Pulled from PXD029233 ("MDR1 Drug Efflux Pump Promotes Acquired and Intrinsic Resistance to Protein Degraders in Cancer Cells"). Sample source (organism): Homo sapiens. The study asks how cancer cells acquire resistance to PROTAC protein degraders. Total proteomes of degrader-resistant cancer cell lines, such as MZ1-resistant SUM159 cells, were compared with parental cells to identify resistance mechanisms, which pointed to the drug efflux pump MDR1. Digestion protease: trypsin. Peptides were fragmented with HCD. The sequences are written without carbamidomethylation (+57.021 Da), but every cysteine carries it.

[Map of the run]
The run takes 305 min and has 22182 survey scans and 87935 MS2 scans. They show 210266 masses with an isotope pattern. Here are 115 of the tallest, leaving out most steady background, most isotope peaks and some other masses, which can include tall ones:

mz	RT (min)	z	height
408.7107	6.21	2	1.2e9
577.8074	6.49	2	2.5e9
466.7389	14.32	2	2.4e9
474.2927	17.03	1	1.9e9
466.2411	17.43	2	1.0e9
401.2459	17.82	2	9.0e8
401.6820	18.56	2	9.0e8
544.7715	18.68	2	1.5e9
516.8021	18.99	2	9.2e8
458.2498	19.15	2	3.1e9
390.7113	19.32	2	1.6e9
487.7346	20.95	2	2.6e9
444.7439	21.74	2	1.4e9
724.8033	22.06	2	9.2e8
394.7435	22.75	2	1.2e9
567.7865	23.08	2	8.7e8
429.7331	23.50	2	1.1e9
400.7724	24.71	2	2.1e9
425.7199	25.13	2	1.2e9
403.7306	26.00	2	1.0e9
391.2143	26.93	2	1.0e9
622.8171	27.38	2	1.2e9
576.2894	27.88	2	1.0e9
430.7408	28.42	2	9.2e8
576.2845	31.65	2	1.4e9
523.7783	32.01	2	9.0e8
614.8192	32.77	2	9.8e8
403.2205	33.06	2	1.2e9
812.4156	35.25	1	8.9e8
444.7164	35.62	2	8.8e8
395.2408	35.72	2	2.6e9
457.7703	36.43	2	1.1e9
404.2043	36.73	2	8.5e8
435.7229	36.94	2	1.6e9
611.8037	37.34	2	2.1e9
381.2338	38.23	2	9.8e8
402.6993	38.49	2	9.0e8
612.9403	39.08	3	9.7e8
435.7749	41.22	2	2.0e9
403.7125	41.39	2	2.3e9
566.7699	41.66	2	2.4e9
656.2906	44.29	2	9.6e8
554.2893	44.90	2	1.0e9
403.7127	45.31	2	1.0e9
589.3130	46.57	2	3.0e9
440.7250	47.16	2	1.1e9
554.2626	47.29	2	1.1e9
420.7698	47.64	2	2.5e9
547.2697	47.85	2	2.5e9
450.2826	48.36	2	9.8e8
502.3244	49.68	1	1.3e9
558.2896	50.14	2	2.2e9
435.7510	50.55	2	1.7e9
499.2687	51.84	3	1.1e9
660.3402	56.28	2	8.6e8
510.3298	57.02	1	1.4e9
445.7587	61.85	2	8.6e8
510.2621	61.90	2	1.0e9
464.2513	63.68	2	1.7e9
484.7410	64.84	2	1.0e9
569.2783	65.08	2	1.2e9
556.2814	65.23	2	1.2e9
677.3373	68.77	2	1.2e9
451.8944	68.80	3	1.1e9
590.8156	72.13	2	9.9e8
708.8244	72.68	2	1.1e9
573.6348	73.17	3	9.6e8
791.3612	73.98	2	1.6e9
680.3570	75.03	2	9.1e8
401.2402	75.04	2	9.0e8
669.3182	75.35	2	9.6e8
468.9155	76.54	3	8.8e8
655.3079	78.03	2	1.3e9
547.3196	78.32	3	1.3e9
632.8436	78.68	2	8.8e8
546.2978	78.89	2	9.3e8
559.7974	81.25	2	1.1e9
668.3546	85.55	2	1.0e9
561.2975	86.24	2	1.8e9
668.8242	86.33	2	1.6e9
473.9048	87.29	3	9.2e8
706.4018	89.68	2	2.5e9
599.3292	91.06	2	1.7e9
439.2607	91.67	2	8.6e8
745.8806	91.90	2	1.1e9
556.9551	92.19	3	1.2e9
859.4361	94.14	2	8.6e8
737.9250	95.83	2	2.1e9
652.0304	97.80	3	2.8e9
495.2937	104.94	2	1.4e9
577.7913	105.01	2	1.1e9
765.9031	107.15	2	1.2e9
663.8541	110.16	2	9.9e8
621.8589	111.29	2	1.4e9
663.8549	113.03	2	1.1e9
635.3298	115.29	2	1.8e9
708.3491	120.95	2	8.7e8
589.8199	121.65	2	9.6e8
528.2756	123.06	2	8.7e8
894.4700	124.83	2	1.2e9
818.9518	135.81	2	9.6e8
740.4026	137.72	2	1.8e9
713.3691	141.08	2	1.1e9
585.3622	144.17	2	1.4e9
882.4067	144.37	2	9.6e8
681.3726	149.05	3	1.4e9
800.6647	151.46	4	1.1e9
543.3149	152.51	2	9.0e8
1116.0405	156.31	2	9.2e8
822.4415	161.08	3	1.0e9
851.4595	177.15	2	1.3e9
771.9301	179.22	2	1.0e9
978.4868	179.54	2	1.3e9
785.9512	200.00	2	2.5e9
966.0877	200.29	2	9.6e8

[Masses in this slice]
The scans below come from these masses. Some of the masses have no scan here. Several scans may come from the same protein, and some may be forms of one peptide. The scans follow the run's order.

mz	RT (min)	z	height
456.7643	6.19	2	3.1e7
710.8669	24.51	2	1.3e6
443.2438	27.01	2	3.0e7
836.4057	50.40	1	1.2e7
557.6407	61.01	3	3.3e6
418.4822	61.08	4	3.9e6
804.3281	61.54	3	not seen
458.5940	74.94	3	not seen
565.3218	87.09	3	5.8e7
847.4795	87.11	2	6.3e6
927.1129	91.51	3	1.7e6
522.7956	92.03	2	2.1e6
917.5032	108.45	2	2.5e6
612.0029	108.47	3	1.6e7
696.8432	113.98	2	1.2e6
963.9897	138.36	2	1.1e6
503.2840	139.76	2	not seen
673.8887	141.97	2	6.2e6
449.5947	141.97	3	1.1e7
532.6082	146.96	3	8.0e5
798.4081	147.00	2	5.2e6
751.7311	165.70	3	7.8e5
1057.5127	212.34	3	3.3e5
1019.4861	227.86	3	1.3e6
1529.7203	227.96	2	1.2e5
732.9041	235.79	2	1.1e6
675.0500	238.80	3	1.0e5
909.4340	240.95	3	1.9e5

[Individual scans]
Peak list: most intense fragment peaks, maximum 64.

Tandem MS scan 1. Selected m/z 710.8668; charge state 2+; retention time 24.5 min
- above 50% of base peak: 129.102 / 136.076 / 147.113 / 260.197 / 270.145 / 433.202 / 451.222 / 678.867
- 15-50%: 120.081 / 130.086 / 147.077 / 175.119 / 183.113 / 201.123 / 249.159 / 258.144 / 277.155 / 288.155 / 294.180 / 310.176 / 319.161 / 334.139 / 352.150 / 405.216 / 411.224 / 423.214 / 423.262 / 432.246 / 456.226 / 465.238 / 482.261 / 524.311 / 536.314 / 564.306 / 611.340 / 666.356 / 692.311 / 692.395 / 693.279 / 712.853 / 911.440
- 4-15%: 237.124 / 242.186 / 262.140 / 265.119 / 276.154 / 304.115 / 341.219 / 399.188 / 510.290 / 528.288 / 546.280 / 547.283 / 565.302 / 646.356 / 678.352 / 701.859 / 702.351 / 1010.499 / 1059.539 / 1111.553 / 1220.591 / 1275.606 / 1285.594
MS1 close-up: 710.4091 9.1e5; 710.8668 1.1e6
Assigned peaks:
  129.102 y1-H2O
  130.086 y1-NH3
  136.076 imm Y
  147.113 y1
  310.176 y2
  411.224 y3
  456.226 b8^2
  510.290 y4
  678.867 prec-CH4SO^2
  701.859 prec-H2O^2
  702.351 prec-NH3^2
  911.440 b8
  1010.499 b9
  1111.553 b10
Candidate peptides:
1. M[+15.9949]NRPAPVEVTYK, probability 0.90
From: Protein tyrosine phosphatase type IVA 1 (PTP4A1, Q93096)

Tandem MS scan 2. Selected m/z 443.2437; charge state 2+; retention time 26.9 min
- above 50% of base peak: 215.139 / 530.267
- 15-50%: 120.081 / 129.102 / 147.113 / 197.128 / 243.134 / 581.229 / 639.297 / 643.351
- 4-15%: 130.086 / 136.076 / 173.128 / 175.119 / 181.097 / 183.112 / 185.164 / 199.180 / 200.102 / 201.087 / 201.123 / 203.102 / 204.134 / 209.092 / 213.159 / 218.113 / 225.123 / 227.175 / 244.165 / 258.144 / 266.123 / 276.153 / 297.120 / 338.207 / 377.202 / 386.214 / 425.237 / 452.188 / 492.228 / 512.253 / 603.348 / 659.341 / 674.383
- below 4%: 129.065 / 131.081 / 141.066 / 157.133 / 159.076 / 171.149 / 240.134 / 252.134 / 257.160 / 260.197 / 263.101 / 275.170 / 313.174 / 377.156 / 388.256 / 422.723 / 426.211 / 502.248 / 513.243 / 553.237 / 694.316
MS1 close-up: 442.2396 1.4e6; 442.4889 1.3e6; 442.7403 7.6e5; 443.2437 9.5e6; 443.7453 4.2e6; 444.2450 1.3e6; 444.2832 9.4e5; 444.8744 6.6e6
Assigned peaks:
  173.128 int(LS-CO)
  175.119 y1
  183.112 int(LS-H2O)
  199.180 int(LL-CO)
  201.123 int(LS)
  215.139 a2
  225.123 b2-H2O
  227.175 int(LL)
  240.134 int(LSG-H2O)
  243.134 b2
  258.144 int(LSG)
  313.174 y6-H2O^2
  338.207 b3-H2O
  386.214 y3
  425.237 b4-H2O
  426.211 y4-NH3
  512.253 y5-H2O
  513.243 y5-NH3
  530.267 y5
  643.351 y6
Candidate peptides:
1. ELLSGPNR, probability 0.95
From: Phosphoglucomutase-1 (PGM1, P36871)

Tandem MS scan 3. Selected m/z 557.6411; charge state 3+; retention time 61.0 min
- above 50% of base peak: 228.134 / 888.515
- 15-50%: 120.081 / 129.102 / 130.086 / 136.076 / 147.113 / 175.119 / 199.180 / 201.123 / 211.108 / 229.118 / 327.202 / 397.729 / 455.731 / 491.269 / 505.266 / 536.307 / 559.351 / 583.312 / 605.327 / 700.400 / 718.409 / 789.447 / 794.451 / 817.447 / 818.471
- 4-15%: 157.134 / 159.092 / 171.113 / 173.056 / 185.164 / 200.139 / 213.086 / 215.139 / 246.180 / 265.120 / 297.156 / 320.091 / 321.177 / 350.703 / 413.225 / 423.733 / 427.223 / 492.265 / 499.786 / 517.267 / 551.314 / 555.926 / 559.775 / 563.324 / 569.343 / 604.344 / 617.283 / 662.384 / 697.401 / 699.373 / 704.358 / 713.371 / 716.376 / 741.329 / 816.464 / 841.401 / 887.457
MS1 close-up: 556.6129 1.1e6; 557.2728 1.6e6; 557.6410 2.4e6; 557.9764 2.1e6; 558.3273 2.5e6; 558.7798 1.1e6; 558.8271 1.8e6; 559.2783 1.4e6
Assigned peaks:
  129.102 y1-H2O
  130.086 y1-NH3
  136.076 imm Y
  147.113 y1
  246.180 y2
  427.223 b7^2
  455.731 b8^2
  505.266 b9^2
  536.307 prec-CH4SO^3
  563.324 y5
  569.343 b5
  583.312 b11^2
  662.384 y6
  704.358 b13-H2O^2
  713.371 b13^2
  716.376 b6
  818.471 y8
Candidate peptides:
1. IRIDAM[+15.9949]HGVVGPYVK, probability 0.99
From: Phosphoglucomutase-1 (PGM1, P36871)
Likely co-fragmented peptide: VQVALGNISSK (2+, m/z 558.33): b2 228.134, y3 321.177, b3 327.202, y6 605.327, y7 718.409, y8 789.447, y9 888.515

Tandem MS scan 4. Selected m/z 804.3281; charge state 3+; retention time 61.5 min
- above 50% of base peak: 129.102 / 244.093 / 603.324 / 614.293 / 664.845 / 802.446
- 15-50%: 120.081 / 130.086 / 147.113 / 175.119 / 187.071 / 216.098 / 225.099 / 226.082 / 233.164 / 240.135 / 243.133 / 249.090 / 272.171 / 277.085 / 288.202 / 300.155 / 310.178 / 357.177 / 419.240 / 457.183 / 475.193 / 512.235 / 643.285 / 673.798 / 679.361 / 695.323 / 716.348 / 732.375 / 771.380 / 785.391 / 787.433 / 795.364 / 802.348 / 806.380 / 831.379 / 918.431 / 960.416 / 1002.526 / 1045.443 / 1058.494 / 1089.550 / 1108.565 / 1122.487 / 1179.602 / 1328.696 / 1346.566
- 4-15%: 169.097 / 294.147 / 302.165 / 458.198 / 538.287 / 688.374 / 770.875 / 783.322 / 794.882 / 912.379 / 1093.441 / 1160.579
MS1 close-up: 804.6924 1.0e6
Assigned peaks:
  120.081 imm F
  175.119 y1
  225.099 b2
  302.165 y5^2
  419.240 y3
  457.183 b4-H2O
  475.193 b4
  603.324 y5
  643.285 b6
  732.375 y6
  912.379 b9-H2O
  918.431 y8
  1058.494 y10-CH4SO
  1122.487 y10
Candidate peptides:
1. HSSYPAGTEDDEGM[+15.9949]GEEPSPFR, probability 0.90
From: Bcl2-associated agonist of cell death (BAD, Q92934)

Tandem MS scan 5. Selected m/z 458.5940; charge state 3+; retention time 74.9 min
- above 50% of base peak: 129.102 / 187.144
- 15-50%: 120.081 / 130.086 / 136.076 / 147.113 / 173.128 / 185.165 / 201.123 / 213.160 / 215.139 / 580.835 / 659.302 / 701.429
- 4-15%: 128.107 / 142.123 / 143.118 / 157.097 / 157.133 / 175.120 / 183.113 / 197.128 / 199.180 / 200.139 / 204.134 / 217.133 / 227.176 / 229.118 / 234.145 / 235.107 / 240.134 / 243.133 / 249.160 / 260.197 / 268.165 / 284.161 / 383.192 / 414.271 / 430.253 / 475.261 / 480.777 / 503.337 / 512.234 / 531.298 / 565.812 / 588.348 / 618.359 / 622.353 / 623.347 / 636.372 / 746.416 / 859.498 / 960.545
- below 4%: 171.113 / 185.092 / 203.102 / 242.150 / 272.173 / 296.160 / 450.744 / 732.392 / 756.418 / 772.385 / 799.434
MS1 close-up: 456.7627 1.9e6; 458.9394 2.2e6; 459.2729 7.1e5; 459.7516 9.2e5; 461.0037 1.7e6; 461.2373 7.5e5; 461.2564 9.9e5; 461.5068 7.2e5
Assigned peaks:
  129.102 y1-H2O
  130.086 y1-NH3
  147.113 y1
  242.150 b2
  430.253 y7^2
  623.347 y11^2
  746.416 y6
  756.418 b7
  859.498 y7
Candidate peptides:
1. QIVSSIQEQITK, probability 0.90
From: Nesprin-1 (SYNE1, Q8NF91)

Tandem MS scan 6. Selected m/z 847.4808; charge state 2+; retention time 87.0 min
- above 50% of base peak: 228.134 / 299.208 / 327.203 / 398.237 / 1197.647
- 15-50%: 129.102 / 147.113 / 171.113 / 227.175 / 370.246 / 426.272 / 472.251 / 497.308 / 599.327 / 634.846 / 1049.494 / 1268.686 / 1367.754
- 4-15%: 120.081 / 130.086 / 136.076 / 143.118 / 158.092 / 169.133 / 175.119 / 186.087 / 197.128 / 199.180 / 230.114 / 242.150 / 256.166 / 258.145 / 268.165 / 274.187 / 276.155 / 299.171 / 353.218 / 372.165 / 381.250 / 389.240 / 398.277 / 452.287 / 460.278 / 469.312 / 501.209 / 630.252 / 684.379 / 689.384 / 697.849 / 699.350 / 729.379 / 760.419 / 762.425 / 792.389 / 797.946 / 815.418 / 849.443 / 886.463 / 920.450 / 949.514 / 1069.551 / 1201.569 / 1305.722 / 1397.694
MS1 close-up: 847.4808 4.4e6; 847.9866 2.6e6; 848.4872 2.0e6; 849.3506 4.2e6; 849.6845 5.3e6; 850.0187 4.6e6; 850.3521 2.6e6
Assigned peaks:
  129.102 y1-H2O
  130.086 y1-NH3
  143.118 a2
  147.113 y1
  171.113 b2
  228.134 b3
  256.166 int(GVV)
  258.145 y2-H2O
  268.165 int(VAP)
  276.155 y2
  299.208 a4
  327.203 b4
  389.240 y3
  398.277 a5
  426.272 b5
  469.312 a6
  497.308 b6
  599.327 y10^2
  634.846 y11^2
  684.379 y12^2
  762.425 y14^2
  797.946 y15^2
  886.463 y7
  1197.647 y10
  1268.686 y11
  1305.722 b13
  1367.754 y12
Candidate peptides:
1. VAGVVAPTLPREDLEK, probability 0.99
From: ATP-dependent DNA helicase Q1 (RECQL, P46063)

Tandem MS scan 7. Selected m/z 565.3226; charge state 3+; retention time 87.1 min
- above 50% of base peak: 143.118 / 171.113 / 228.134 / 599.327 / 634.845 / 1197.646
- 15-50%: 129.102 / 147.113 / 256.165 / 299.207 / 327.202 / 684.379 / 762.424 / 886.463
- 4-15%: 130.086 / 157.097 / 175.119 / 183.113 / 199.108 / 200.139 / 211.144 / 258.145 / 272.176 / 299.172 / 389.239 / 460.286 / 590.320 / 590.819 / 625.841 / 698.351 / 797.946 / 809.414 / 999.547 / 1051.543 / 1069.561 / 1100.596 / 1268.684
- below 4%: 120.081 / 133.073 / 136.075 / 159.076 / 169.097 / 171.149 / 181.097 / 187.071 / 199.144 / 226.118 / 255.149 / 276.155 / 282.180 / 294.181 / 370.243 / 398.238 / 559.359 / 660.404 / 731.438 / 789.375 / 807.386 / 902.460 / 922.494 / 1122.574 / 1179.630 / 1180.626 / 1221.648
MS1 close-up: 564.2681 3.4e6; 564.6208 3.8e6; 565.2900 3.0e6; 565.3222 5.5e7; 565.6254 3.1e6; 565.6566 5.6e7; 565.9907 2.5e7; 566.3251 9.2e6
Same neutral mass as scan 6, at another charge and at about the same time. The peaks in common include that scan's y7, y10, y10^2, y11, y11^2, y12^2, y14^2 and y15^2.
Assigned peaks:
  129.102 y1-H2O
  130.086 y1-NH3
  143.118 a2
  147.113 y1
  157.097 int(GV)
  169.097 int(AP)
  171.113 b2
  171.149 int(VV-CO)
  181.097 int(PT-H2O)
  199.108 int(PT)
  199.144 int(VV)
  200.139 a3
  211.144 int(LP)
  228.134 b3
  256.165 int(GVV)
  258.145 y2-H2O
  276.155 y2
  299.207 a4
  327.202 b4
  389.239 y3
  590.320 y10-H2O^2
  590.819 y10-NH3^2
  599.327 y10^2
  625.841 y11-H2O^2
  634.845 y11^2
  684.379 y12^2
  762.424 y14^2
  797.946 y15^2
  886.463 y7
  999.547 y8
  1100.596 y9
  1179.630 y10-H2O
  1180.626 y10-NH3
  1197.646 y10
  1268.684 y11
Candidate peptides:
1. VAGVVAPTLPREDLEK, probability 0.99
From: ATP-dependent DNA helicase Q1 (RECQL, P46063)
Likely co-fragmented peptide: FSHEEIAM[+15.9949]ATVTALR (3+, m/z 564.62): y1 175.119, y4 460.286, y5 559.359, y6 660.404, y7 731.438

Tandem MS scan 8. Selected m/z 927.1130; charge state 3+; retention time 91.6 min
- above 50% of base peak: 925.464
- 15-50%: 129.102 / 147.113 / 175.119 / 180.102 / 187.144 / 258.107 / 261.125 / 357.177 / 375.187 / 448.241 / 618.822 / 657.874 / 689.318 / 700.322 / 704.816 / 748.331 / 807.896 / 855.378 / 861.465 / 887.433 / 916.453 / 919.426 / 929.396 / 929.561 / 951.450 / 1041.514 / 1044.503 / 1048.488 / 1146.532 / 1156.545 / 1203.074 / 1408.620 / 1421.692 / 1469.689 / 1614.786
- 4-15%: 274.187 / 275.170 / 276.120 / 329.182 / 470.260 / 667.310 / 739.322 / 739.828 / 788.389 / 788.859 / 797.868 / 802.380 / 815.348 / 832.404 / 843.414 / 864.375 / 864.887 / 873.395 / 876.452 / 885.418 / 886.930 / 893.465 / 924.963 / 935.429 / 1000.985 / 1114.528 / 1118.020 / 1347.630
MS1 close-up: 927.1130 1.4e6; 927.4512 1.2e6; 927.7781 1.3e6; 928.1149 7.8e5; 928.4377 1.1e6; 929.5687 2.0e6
Assigned peaks:
  129.102 y1-H2O
  147.113 y1
  258.107 b3-H2O
  275.170 y2
  276.120 b3
  357.177 b4-H2O
  375.187 b4
  470.260 b5-H2O
  807.896 y14^2
  832.404 y7
  843.414 y15^2
  886.930 y16^2
  887.433 y16^2 M+1
  951.450 y17^2
  1000.985 y18^2
  1044.503 y19^2
  1114.528 y21-CH4SO^2
  1118.020 y20^2
  1146.532 y21^2
  1203.074 y22^2
  1347.630 y11
  1614.786 y14
Candidate peptides:
1. TSSVLGM[+15.9949]SVESAPAVEEEKGEELEQK, probability 0.99
From: TP53-binding protein 1 (TP53BP1, Q12888)

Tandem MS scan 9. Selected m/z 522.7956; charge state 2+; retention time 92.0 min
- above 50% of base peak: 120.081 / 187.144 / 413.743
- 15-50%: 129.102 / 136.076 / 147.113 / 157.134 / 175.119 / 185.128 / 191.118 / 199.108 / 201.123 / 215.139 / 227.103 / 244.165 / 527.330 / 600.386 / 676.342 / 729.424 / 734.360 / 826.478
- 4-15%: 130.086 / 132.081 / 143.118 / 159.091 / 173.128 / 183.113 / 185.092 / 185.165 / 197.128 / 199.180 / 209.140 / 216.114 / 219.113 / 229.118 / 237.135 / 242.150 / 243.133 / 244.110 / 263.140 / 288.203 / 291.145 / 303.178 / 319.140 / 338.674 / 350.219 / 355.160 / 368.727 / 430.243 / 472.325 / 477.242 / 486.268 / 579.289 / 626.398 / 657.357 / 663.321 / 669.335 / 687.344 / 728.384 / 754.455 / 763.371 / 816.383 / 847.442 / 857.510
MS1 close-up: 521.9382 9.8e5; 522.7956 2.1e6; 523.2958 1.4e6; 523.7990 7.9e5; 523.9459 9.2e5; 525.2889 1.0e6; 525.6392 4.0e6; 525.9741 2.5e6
Assigned peaks:
  120.081 imm F
  175.119 y1
  191.118 a2
  219.113 b2
  288.203 y2
  355.160 int(PEQ)
  413.743 y7^2
  472.325 y4
  600.386 y5
  729.424 y6
  826.478 y7
Candidate peptides:
1. AFPEQALLR, probability 0.99
From: DIS3-like exonuclease 2 (DIS3L2, Q8IYB7)

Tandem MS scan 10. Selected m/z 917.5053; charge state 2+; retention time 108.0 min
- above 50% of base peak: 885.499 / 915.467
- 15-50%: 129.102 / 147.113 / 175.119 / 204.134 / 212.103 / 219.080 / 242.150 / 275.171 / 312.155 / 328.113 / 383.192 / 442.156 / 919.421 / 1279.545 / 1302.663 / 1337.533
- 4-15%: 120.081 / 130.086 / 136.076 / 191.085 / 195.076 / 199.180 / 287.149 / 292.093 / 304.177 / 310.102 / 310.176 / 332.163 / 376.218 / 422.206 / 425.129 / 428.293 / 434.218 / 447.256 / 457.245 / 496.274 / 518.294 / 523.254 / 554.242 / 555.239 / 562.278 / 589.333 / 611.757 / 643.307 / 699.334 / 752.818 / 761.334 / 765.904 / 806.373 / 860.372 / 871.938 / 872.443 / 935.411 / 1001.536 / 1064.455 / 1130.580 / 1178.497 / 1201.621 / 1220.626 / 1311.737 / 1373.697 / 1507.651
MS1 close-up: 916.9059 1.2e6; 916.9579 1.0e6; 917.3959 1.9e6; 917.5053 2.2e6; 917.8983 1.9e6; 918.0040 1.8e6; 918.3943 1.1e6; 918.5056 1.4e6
Assigned peaks:
  120.081 imm F
  129.102 y1-H2O
  130.086 y1-NH3
  147.113 y1
  204.134 y2
  275.171 y3
  287.149 b2-NH3
  304.177 b2
  422.206 y4
  523.254 y5
  885.499 prec-CH4SO^2
  1302.663 y12-H2O
  1311.737 b11
Candidate peptides:
1. FRPLQLETINVTM[+15.9949]AGK, probability 0.90
From: ATP-dependent DNA helicase Q1 (RECQL, P46063)

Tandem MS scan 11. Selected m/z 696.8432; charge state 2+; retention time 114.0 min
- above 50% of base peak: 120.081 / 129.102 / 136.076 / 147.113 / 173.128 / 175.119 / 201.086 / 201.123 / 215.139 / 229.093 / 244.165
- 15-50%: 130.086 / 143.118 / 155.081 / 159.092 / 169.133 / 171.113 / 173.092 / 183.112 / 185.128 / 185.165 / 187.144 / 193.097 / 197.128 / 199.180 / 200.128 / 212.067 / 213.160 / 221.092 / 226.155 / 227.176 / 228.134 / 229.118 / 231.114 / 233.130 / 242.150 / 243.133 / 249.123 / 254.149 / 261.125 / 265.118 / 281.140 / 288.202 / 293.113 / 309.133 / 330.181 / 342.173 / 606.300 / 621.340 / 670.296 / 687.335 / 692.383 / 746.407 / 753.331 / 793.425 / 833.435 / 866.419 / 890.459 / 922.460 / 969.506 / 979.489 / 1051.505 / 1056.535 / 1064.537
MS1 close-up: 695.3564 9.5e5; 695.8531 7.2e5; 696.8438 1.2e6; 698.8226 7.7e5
Assigned peaks:
  120.081 imm F
  175.119 y1
  212.067 b2-NH3
  229.093 b2
  342.173 b3
  621.340 y5
  692.383 y6
  793.425 y7
  922.460 y8
  1051.505 y9
Candidate peptides:
1. NNLEETAFDIAR, probability 0.99
From: Ankyrin repeat domain-containing protein 49 (ANKRD49, Q8WVL7)

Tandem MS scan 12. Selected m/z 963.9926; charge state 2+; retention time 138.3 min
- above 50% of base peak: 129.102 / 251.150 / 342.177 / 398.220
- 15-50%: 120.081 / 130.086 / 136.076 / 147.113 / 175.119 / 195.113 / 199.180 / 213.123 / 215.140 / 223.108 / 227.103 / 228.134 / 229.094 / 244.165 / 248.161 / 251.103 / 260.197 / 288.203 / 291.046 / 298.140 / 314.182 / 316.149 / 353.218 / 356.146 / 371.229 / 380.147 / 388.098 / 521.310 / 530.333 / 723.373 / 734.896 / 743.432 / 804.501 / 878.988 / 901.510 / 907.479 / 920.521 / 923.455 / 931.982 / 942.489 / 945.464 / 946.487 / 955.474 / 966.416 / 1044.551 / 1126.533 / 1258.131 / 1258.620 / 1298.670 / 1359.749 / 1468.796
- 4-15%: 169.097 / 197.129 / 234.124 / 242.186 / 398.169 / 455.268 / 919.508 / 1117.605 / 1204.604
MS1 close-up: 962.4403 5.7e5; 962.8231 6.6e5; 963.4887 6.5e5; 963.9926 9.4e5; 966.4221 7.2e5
Assigned peaks:
  129.102 y1-H2O
  130.086 y1-NH3
  147.113 y1
  229.094 b2
  248.161 y2
  314.182 a3
  342.177 b3
  455.268 b4
  723.373 y6
  955.474 prec-NH3^2
  1044.551 y9
  1204.604 b11
Candidate peptides:
1. [+43.0058]-ANLLNNEAHAITM[+15.9949]QVTK, probability 0.90
From: ATP-dependent DNA helicase Q1 (RECQL, P46063)

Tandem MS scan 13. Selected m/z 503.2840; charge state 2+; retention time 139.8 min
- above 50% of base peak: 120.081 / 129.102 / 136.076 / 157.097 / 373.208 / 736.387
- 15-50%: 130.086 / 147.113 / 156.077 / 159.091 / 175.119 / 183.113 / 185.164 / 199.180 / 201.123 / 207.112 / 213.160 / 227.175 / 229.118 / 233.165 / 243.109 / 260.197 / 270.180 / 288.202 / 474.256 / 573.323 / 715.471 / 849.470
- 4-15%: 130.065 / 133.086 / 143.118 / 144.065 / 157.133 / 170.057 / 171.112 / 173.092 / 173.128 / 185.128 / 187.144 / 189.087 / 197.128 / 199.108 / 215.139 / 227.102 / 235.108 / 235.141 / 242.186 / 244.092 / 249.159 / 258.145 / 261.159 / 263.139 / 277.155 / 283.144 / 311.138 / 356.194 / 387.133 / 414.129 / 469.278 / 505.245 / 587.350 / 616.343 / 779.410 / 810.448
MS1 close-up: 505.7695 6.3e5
Assigned peaks:
  129.102 a1
  130.086 y1-NH3
  136.076 imm Y
  147.113 y1
  157.097 b1
  171.112 int(TP-CO)
  173.128 int(VT-CO)
  183.113 int(VT-H2O)
  199.108 int(TP)
  201.123 int(VT)
  227.102 int(PE)
  229.118 y4-NH3^2
  242.186 a2
  249.159 int(IY-CO)
  258.145 y2-H2O
  263.139 int(YV)
  270.180 b2
  277.155 int(IY)
  373.208 y3
  474.256 y4
  573.323 y5
  736.387 y6
  849.470 y7
Candidate peptides:
1. [+43.0058]-LIYVTPEK, probability 0.85
From: ATP-dependent DNA helicase Q1 (RECQL, P46063) (or a close relative)

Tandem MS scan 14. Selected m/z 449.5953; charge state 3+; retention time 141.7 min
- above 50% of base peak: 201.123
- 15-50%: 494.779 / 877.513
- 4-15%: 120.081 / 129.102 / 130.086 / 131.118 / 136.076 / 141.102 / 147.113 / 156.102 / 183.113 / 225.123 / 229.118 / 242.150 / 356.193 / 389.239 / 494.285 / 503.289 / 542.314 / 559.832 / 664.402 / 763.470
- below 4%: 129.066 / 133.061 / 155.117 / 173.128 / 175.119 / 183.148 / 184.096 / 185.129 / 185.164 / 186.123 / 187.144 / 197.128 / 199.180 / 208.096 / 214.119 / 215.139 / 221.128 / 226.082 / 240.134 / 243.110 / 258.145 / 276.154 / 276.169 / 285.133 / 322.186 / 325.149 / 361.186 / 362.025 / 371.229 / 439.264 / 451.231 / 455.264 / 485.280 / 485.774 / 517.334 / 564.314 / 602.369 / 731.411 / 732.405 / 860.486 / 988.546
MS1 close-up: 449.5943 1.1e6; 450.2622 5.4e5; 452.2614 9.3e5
Assigned peaks:
  120.081 imm F
  129.102 y1-H2O
  130.086 y1-NH3
  147.113 y1
  186.123 int(NV-CO)
  201.123 a2
  214.119 int(NV)
  229.118 b2
  242.150 int(LQ)
  243.110 int(QN)
  258.145 y2-H2O
  276.154 y2
  276.169 int(FK)
  356.193 int(LQN)
  361.186 int(NVF)
  371.229 y3-H2O
  389.239 y3
  439.264 y7^2
  455.264 int(LQNV)
  494.285 y8-H2O^2
  494.779 y8-NH3^2
  503.289 y8^2
  517.334 y4
  559.832 y9^2
  664.402 y5
  763.470 y6
  860.486 y7-NH3
  877.513 y7
  988.546 y8-NH3
Candidate peptides:
1. DILQNVFKLEK, probability 0.99
From: ATP-dependent DNA helicase Q1 (RECQL, P46063)

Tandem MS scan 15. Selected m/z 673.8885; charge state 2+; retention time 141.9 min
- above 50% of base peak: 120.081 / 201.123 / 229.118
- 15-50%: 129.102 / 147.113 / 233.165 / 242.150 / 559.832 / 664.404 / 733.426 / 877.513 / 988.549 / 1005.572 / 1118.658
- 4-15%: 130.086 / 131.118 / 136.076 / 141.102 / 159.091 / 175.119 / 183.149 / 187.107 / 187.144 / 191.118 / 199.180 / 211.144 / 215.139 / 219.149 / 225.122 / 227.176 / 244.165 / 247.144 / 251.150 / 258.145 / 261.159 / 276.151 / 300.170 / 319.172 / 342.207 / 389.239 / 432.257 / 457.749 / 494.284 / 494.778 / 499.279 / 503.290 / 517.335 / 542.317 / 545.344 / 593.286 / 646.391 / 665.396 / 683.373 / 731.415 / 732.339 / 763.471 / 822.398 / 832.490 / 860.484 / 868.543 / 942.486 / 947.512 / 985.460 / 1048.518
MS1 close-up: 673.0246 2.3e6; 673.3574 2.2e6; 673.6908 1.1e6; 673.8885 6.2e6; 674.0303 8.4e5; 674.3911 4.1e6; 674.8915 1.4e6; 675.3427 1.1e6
Same neutral mass as scan 14, at another charge and at about the same time. The peaks in common include scan 14's y1, y3, y4, y5, y6, y7, y8^2 and y9^2.
Assigned peaks:
  120.081 imm F
  129.102 y1-H2O
  130.086 y1-NH3
  147.113 y1
  199.180 int(IL-CO)
  201.123 a2
  219.149 int(VF-CO)
  227.176 int(IL)
  229.118 b2
  242.150 int(LQ)
  247.144 int(VF)
  258.145 y2-H2O
  342.207 b3
  389.239 y3
  494.284 y8-H2O^2
  494.778 y8-NH3^2
  503.290 y8^2
  517.335 y4
  559.832 y9^2
  646.391 y5-H2O
  664.404 y5
  683.373 b6
  763.471 y6
  860.484 y7-NH3
  877.513 y7
  988.549 y8-NH3
  1005.572 y8
  1118.658 y9
Candidate peptides:
1. DILQNVFKLEK, probability 0.99
From: ATP-dependent DNA helicase Q1 (RECQL, P46063)

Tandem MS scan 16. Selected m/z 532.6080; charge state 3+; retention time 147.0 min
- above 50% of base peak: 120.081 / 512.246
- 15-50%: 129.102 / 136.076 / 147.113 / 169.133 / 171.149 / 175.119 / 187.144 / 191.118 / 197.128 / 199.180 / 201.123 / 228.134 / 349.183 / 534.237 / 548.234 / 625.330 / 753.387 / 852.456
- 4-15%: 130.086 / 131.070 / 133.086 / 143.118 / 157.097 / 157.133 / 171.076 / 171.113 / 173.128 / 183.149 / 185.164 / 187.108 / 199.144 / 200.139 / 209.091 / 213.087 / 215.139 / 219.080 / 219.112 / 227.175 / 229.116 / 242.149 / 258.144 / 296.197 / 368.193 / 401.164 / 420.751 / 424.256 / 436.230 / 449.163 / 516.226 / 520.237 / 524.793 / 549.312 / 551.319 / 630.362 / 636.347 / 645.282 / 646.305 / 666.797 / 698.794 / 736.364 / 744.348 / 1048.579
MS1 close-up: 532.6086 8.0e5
Assigned peaks:
  120.081 imm F
  136.076 imm Y
  169.133 int(VP-CO)
  171.149 int(VV-CO)
  175.119 y1
  191.118 a2
  197.128 int(VP)
  199.144 int(VV)
  200.139 int(VQ-CO)
  219.112 b2
  228.134 int(VQ)
  242.149 int(QI)
  296.197 int(VPV)
  349.183 y3
  368.193 y6-H2O^2
  424.256 int(PVVQ)
  449.163 b4
  512.246 y4
  520.237 a5
  524.793 y9^2
  548.234 b5
  625.330 y5
  645.282 b6
  736.364 y6-NH3
  744.348 b7
  753.387 y6
  852.456 y7
  1048.579 y9
Candidate peptides:
1. AFDDVPVVQIYSSR, probability 0.99
From: CLIP-associating protein 1 (CLASP1, Q7Z460)

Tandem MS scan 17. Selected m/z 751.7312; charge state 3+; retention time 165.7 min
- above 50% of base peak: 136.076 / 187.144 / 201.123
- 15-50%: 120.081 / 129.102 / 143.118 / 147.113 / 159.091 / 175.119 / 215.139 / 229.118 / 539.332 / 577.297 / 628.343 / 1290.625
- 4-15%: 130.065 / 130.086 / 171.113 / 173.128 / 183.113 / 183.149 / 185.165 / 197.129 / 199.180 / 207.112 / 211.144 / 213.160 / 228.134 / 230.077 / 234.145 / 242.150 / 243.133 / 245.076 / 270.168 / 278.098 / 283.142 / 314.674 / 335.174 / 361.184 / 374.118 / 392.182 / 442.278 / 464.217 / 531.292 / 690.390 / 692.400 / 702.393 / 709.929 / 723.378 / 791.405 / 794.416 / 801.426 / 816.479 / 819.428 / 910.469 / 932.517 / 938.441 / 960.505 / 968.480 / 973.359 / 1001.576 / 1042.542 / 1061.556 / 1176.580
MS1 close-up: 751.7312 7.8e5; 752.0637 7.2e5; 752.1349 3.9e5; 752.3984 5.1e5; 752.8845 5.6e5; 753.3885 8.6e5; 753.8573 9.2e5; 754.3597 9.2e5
Assigned peaks:
  120.081 imm F
  129.102 y1-H2O
  130.086 y1-NH3
  136.076 imm Y
  143.118 a2
  147.113 y1
  159.091 imm W
  171.113 b2
  234.145 y2
  692.400 y6
  910.469 y8
  960.505 y16^2
Candidate peptides:
1. GLYTLRPEWVQM[+15.9949]APTLFSK, probability 0.90
From: CDK2-associated and cullin domain-containing protein 1 (CACUL1, Q86Y37)

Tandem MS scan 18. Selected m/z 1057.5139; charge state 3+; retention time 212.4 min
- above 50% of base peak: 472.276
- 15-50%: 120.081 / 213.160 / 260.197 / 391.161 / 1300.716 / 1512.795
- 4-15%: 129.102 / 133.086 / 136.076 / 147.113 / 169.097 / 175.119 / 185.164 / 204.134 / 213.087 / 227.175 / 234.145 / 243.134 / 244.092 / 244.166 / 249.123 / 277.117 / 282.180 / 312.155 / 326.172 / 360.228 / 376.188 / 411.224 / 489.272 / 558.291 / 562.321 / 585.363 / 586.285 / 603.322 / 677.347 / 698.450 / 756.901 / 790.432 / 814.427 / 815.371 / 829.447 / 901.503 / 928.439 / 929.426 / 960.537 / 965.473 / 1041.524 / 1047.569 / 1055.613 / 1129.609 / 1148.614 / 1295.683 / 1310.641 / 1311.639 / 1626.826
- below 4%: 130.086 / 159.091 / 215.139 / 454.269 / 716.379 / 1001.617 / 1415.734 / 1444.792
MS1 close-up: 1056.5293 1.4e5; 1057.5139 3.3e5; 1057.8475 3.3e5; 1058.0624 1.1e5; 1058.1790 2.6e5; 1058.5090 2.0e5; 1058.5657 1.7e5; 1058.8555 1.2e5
Assigned peaks:
  120.081 imm F
  129.102 y1-H2O
  130.086 y1-NH3
  147.113 y1
  234.145 y2
  562.321 y5
  677.347 y6
  790.432 y7
  960.537 y9
  1047.569 y10
  1148.614 y11
  1295.683 y12
Candidate peptides:
1. TTDEELEEM[+15.9949]LESGNPAIFTSGIIDSQISK, probability 0.90
From: Syntaxin-3 (STX3, Q13277)
Likely co-fragmented peptide: IVFENPDPSDGFVLIPDLK (2+, m/z 1058.06): b2 213.160, y2 260.197, b3 360.228, y4 472.276, b4 489.272, y5 585.363, y6 698.450, y12 1300.716, y13 1415.734, y14 1512.795

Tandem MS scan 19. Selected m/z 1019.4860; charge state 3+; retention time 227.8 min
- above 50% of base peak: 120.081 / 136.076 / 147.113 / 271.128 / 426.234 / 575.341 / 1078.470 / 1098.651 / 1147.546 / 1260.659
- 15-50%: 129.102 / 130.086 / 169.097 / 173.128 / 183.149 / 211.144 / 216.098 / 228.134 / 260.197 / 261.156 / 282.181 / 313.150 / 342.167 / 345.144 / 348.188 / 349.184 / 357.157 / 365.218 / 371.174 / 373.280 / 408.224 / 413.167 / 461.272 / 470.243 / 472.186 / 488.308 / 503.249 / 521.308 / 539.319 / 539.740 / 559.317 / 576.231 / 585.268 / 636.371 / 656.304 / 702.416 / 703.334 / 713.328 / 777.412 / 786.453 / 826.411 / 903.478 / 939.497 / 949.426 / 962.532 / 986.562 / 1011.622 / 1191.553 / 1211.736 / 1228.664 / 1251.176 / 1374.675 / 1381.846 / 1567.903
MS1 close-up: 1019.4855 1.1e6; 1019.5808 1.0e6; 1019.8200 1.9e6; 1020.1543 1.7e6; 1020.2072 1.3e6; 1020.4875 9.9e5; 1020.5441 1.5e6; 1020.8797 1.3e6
Assigned peaks:
  120.081 imm F
  129.102 y1-H2O
  130.086 y1-NH3
  136.076 imm Y
  147.113 y1
  260.197 y2
  282.181 int(APL)
  373.280 y3
  413.167 int(PDEA)
  488.308 y4
  503.249 int(PLYE)
  575.341 y5
  576.231 b5
  903.478 y8
  949.426 b8
  1078.470 b9
  1147.546 y10
  1191.553 b10
  1374.675 y12
Candidate peptides:
1. YPDEAPLYEIFSQENLEDNDVSDILK, probability 0.90
From: RWD domain-containing protein 1 (RWDD1, Q9H446)

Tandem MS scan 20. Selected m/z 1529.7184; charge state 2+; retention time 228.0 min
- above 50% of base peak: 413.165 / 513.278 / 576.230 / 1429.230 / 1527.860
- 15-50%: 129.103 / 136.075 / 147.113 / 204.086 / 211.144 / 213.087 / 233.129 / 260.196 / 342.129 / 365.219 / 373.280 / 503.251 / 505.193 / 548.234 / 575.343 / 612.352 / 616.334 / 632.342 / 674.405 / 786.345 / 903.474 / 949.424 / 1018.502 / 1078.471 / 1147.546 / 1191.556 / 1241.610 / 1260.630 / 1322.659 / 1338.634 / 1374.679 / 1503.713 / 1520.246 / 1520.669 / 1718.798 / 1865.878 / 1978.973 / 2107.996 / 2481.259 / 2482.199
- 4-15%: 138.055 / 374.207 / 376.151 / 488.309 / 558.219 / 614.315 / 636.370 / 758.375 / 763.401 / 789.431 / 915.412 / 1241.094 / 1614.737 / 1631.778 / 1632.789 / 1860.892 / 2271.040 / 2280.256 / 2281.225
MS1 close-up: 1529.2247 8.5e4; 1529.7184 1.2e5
Assigned peaks:
  129.103 y1-H2O
  136.075 imm Y
  147.113 y1
  211.144 int(PL)
  213.087 int(PD)
  233.129 a2
  260.196 y2
  342.129 int(PDE)
  373.280 y3
  374.207 int(PLY)
  376.151 b3
  413.165 int(PDEA)
  488.309 y4
  503.251 int(PLYE)
  505.193 b4
  548.234 a5
  558.219 b5-H2O
  575.343 y5
  576.230 b5
  616.334 int(PLYEI)
  674.405 y6
  763.401 int(PLYEIF)
  789.431 y7
  903.474 y8
  949.424 b8
  1018.502 y9
  1078.471 b9
  1147.546 y10
  1191.556 b10
  1241.094 y21^2
  1260.630 y11
  1338.634 b11
  1374.679 y12
  1503.713 y13
  1614.737 y14-NH3
  1631.778 y14
  1632.789 y14 M+1
  1718.798 y15
  1865.878 y16
  1978.973 y17
  2107.996 y18
  2271.040 y19
Candidate peptides:
1. YPDEAPLYEIFSQENLEDNDVSDILK selected as M+2, probability 0.99
From: RWD domain-containing protein 1 (RWDD1, Q9H446)

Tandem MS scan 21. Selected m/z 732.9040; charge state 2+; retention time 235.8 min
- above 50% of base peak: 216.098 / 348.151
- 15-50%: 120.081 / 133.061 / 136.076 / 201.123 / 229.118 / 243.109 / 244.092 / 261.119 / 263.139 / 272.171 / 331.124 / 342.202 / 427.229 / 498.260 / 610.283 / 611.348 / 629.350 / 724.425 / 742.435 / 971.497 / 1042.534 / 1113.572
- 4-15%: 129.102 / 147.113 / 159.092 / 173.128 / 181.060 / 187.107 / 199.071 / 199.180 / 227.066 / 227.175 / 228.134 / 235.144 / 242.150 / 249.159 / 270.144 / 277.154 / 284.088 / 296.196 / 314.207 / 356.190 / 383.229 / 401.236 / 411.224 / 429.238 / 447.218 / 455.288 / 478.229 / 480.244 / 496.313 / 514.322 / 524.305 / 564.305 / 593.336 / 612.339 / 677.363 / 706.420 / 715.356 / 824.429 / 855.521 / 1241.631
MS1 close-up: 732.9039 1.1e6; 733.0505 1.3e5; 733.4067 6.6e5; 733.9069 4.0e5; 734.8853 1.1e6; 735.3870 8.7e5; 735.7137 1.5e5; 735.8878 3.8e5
Assigned peaks:
  133.061 y1
  136.076 imm Y
  187.107 int(VS)
  199.180 int(LL-CO)
  201.123 a2
  216.098 int(SQ)
  227.175 int(LL)
  229.118 b2
  235.144 int(YV-CO)
  243.109 y2-H2O
  244.092 y2-NH3
  249.159 int(IY-CO)
  261.119 y2
  263.139 int(YV)
  277.154 int(IY)
  314.207 a3
  331.124 y3-NH3
  342.202 b3
  348.151 y3
  401.236 int(LLSS)
  429.238 int(DLLS)
  447.218 y4
  455.288 b4
  478.229 int(YVSQ)
  524.305 b5-H2O
  610.283 y5
  629.350 b6
  724.425 b7-H2O
  742.435 b7
  855.521 b8
Candidate peptides:
1. IDLLSSLIYVSQN, probability 0.99
From: Receptor-interacting serine/threonine-protein kinase 1 (RIPK1, Q13546)

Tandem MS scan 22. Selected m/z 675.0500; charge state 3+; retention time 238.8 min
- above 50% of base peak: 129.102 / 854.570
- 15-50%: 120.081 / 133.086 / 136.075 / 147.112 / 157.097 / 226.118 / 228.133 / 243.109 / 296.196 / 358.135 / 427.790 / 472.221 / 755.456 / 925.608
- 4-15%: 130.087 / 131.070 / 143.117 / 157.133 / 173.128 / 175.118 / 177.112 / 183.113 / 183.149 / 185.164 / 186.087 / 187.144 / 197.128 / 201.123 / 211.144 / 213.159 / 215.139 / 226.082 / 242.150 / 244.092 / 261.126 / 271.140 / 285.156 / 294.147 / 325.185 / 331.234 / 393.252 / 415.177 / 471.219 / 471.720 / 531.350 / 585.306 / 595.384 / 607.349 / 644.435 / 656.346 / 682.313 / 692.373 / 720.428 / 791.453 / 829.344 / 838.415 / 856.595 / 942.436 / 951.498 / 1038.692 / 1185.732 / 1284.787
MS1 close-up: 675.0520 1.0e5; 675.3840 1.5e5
Assigned peaks:
  129.102 a1
  130.087 y1-NH3
  147.112 y1
  157.097 b1
  173.128 int(IS-CO)
  183.113 int(IS-H2O)
  183.149 int(PL-CO)
  201.123 int(IS)
  211.144 int(PL)
  226.118 int(PQ)
  228.133 int(QV)
  243.109 int(NQ)
  244.092 int(QD)
  261.126 int(M[+15.9949]L)
  271.140 b2
  325.185 int(PQV)
  331.234 y3
  358.135 int(NQD)
  427.790 y8^2
  472.221 int(PQVM[+15.9949])
  531.350 y5
  585.306 int(PQVM[+15.9949]L)
  595.384 int(PLISIA)
  644.435 y6
  656.346 int(PQVM[+15.9949]LA)
  755.456 y14^2
  854.570 y8
  925.608 y9
  1038.692 y10
  1185.732 y11
  1284.787 y12
Candidate peptides:
1. [+43.0058]-INQDPQVM[+15.9949]LAPLISIALK, probability 0.75
From: Phosphoglucomutase-1 (PGM1, P36871), if the peptide is right

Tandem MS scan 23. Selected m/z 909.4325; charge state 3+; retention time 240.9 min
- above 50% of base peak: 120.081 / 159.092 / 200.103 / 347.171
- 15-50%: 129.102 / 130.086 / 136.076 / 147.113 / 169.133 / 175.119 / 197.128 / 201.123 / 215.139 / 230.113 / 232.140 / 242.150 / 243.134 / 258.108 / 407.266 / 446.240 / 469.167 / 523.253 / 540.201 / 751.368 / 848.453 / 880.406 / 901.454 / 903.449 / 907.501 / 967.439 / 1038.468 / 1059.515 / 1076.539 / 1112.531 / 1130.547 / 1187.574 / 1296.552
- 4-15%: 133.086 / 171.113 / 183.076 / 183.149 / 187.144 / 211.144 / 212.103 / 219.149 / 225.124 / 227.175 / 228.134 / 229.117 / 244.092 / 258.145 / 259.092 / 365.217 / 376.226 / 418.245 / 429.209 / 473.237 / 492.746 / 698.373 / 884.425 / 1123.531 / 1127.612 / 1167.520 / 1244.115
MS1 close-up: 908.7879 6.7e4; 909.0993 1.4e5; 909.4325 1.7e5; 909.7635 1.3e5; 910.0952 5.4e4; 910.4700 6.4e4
Assigned peaks:
  120.081 imm F
  129.102 y1-H2O
  130.086 y1-NH3
  147.113 y1
  159.092 imm W
  258.145 y2-NH3
  376.226 y3
  523.253 y4
  751.368 y6
  880.406 y7
  884.425 b8-NH3
  901.454 b8
  967.439 y8
  1038.468 y9
  1112.531 b10-H2O
  1130.547 b10
  1167.520 y10
  1296.552 y11
Candidate peptides:
1. QPNSLDFVTQWLEEASEDLM[+15.9949]TQK selected as M+1, probability 0.99
From: T-complex protein 11-like protein 1 (TCP11L1, Q9NUJ3)

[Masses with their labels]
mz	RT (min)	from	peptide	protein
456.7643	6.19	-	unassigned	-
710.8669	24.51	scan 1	M[+15.9949]NRPAPVEVTYK	PTP4A1
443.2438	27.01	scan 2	ELLSGPNR	PGM1
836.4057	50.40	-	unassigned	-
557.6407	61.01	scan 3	IRIDAM[+15.9949]HGVVGPYVK	PGM1
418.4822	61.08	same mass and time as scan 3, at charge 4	IRIDAM[+15.9949]HGVVGPYVK	PGM1
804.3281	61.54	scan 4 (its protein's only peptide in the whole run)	HSSYPAGTEDDEGM[+15.9949]GEEPSPFR	BAD (rests on one peptide)
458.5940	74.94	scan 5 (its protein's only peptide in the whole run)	QIVSSIQEQITK	SYNE1 (rests on one peptide)
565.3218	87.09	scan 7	VAGVVAPTLPREDLEK	RECQL
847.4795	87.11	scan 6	VAGVVAPTLPREDLEK	RECQL
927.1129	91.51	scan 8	TSSVLGM[+15.9949]SVESAPAVEEEKGEELEQK	TP53BP1
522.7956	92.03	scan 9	AFPEQALLR	DIS3L2
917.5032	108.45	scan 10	FRPLQLETINVTM[+15.9949]AGK	RECQL
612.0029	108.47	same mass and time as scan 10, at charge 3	FRPLQLETINVTM[+15.9949]AGK	RECQL
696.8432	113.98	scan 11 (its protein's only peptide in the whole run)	NNLEETAFDIAR	ANKRD49 (rests on one peptide)
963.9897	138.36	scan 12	[+43.0058]-ANLLNNEAHAITM[+15.9949]QVTK	RECQL
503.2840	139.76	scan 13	[+43.0058]-LIYVTPEK	RECQL (or a close relative)
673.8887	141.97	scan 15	DILQNVFKLEK	RECQL
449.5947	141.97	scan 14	DILQNVFKLEK	RECQL
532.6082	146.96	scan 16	AFDDVPVVQIYSSR	CLASP1
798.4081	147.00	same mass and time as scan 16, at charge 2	AFDDVPVVQIYSSR	CLASP1
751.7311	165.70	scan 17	GLYTLRPEWVQM[+15.9949]APTLFSK	CACUL1
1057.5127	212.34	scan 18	TTDEELEEM[+15.9949]LESGNPAIFTSGIIDSQISK	STX3
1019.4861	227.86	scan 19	YPDEAPLYEIFSQENLEDNDVSDILK	RWDD1
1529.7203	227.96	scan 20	YPDEAPLYEIFSQENLEDNDVSDILK selected as M+2	RWDD1
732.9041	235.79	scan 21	IDLLSSLIYVSQN	RIPK1
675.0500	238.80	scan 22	[+43.0058]-INQDPQVM[+15.9949]LAPLISIALK (uncertain)	PGM1, if the peptide is right
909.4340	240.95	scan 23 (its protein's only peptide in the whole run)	QPNSLDFVTQWLEEASEDLM[+15.9949]TQK selected as M+1	TCP11L1 (rests on one peptide)

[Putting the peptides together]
- Scans 2 and 3: 2 peptides of Phosphoglucomutase-1 (PGM1, P36871). These scans cover residues 210-217 and 220-234 of its 562 residues. Scan 22 may belong here too.
- Scans 6, 7, 10, 12, 13, 14 and 15: 5 peptides of ATP-dependent DNA helicase Q1 (RECQL, P46063). These scans cover residues 81-107, 186-193, 529-544 and 576-592 of its 649 residues. 1 of the peptides could also come from a close relative.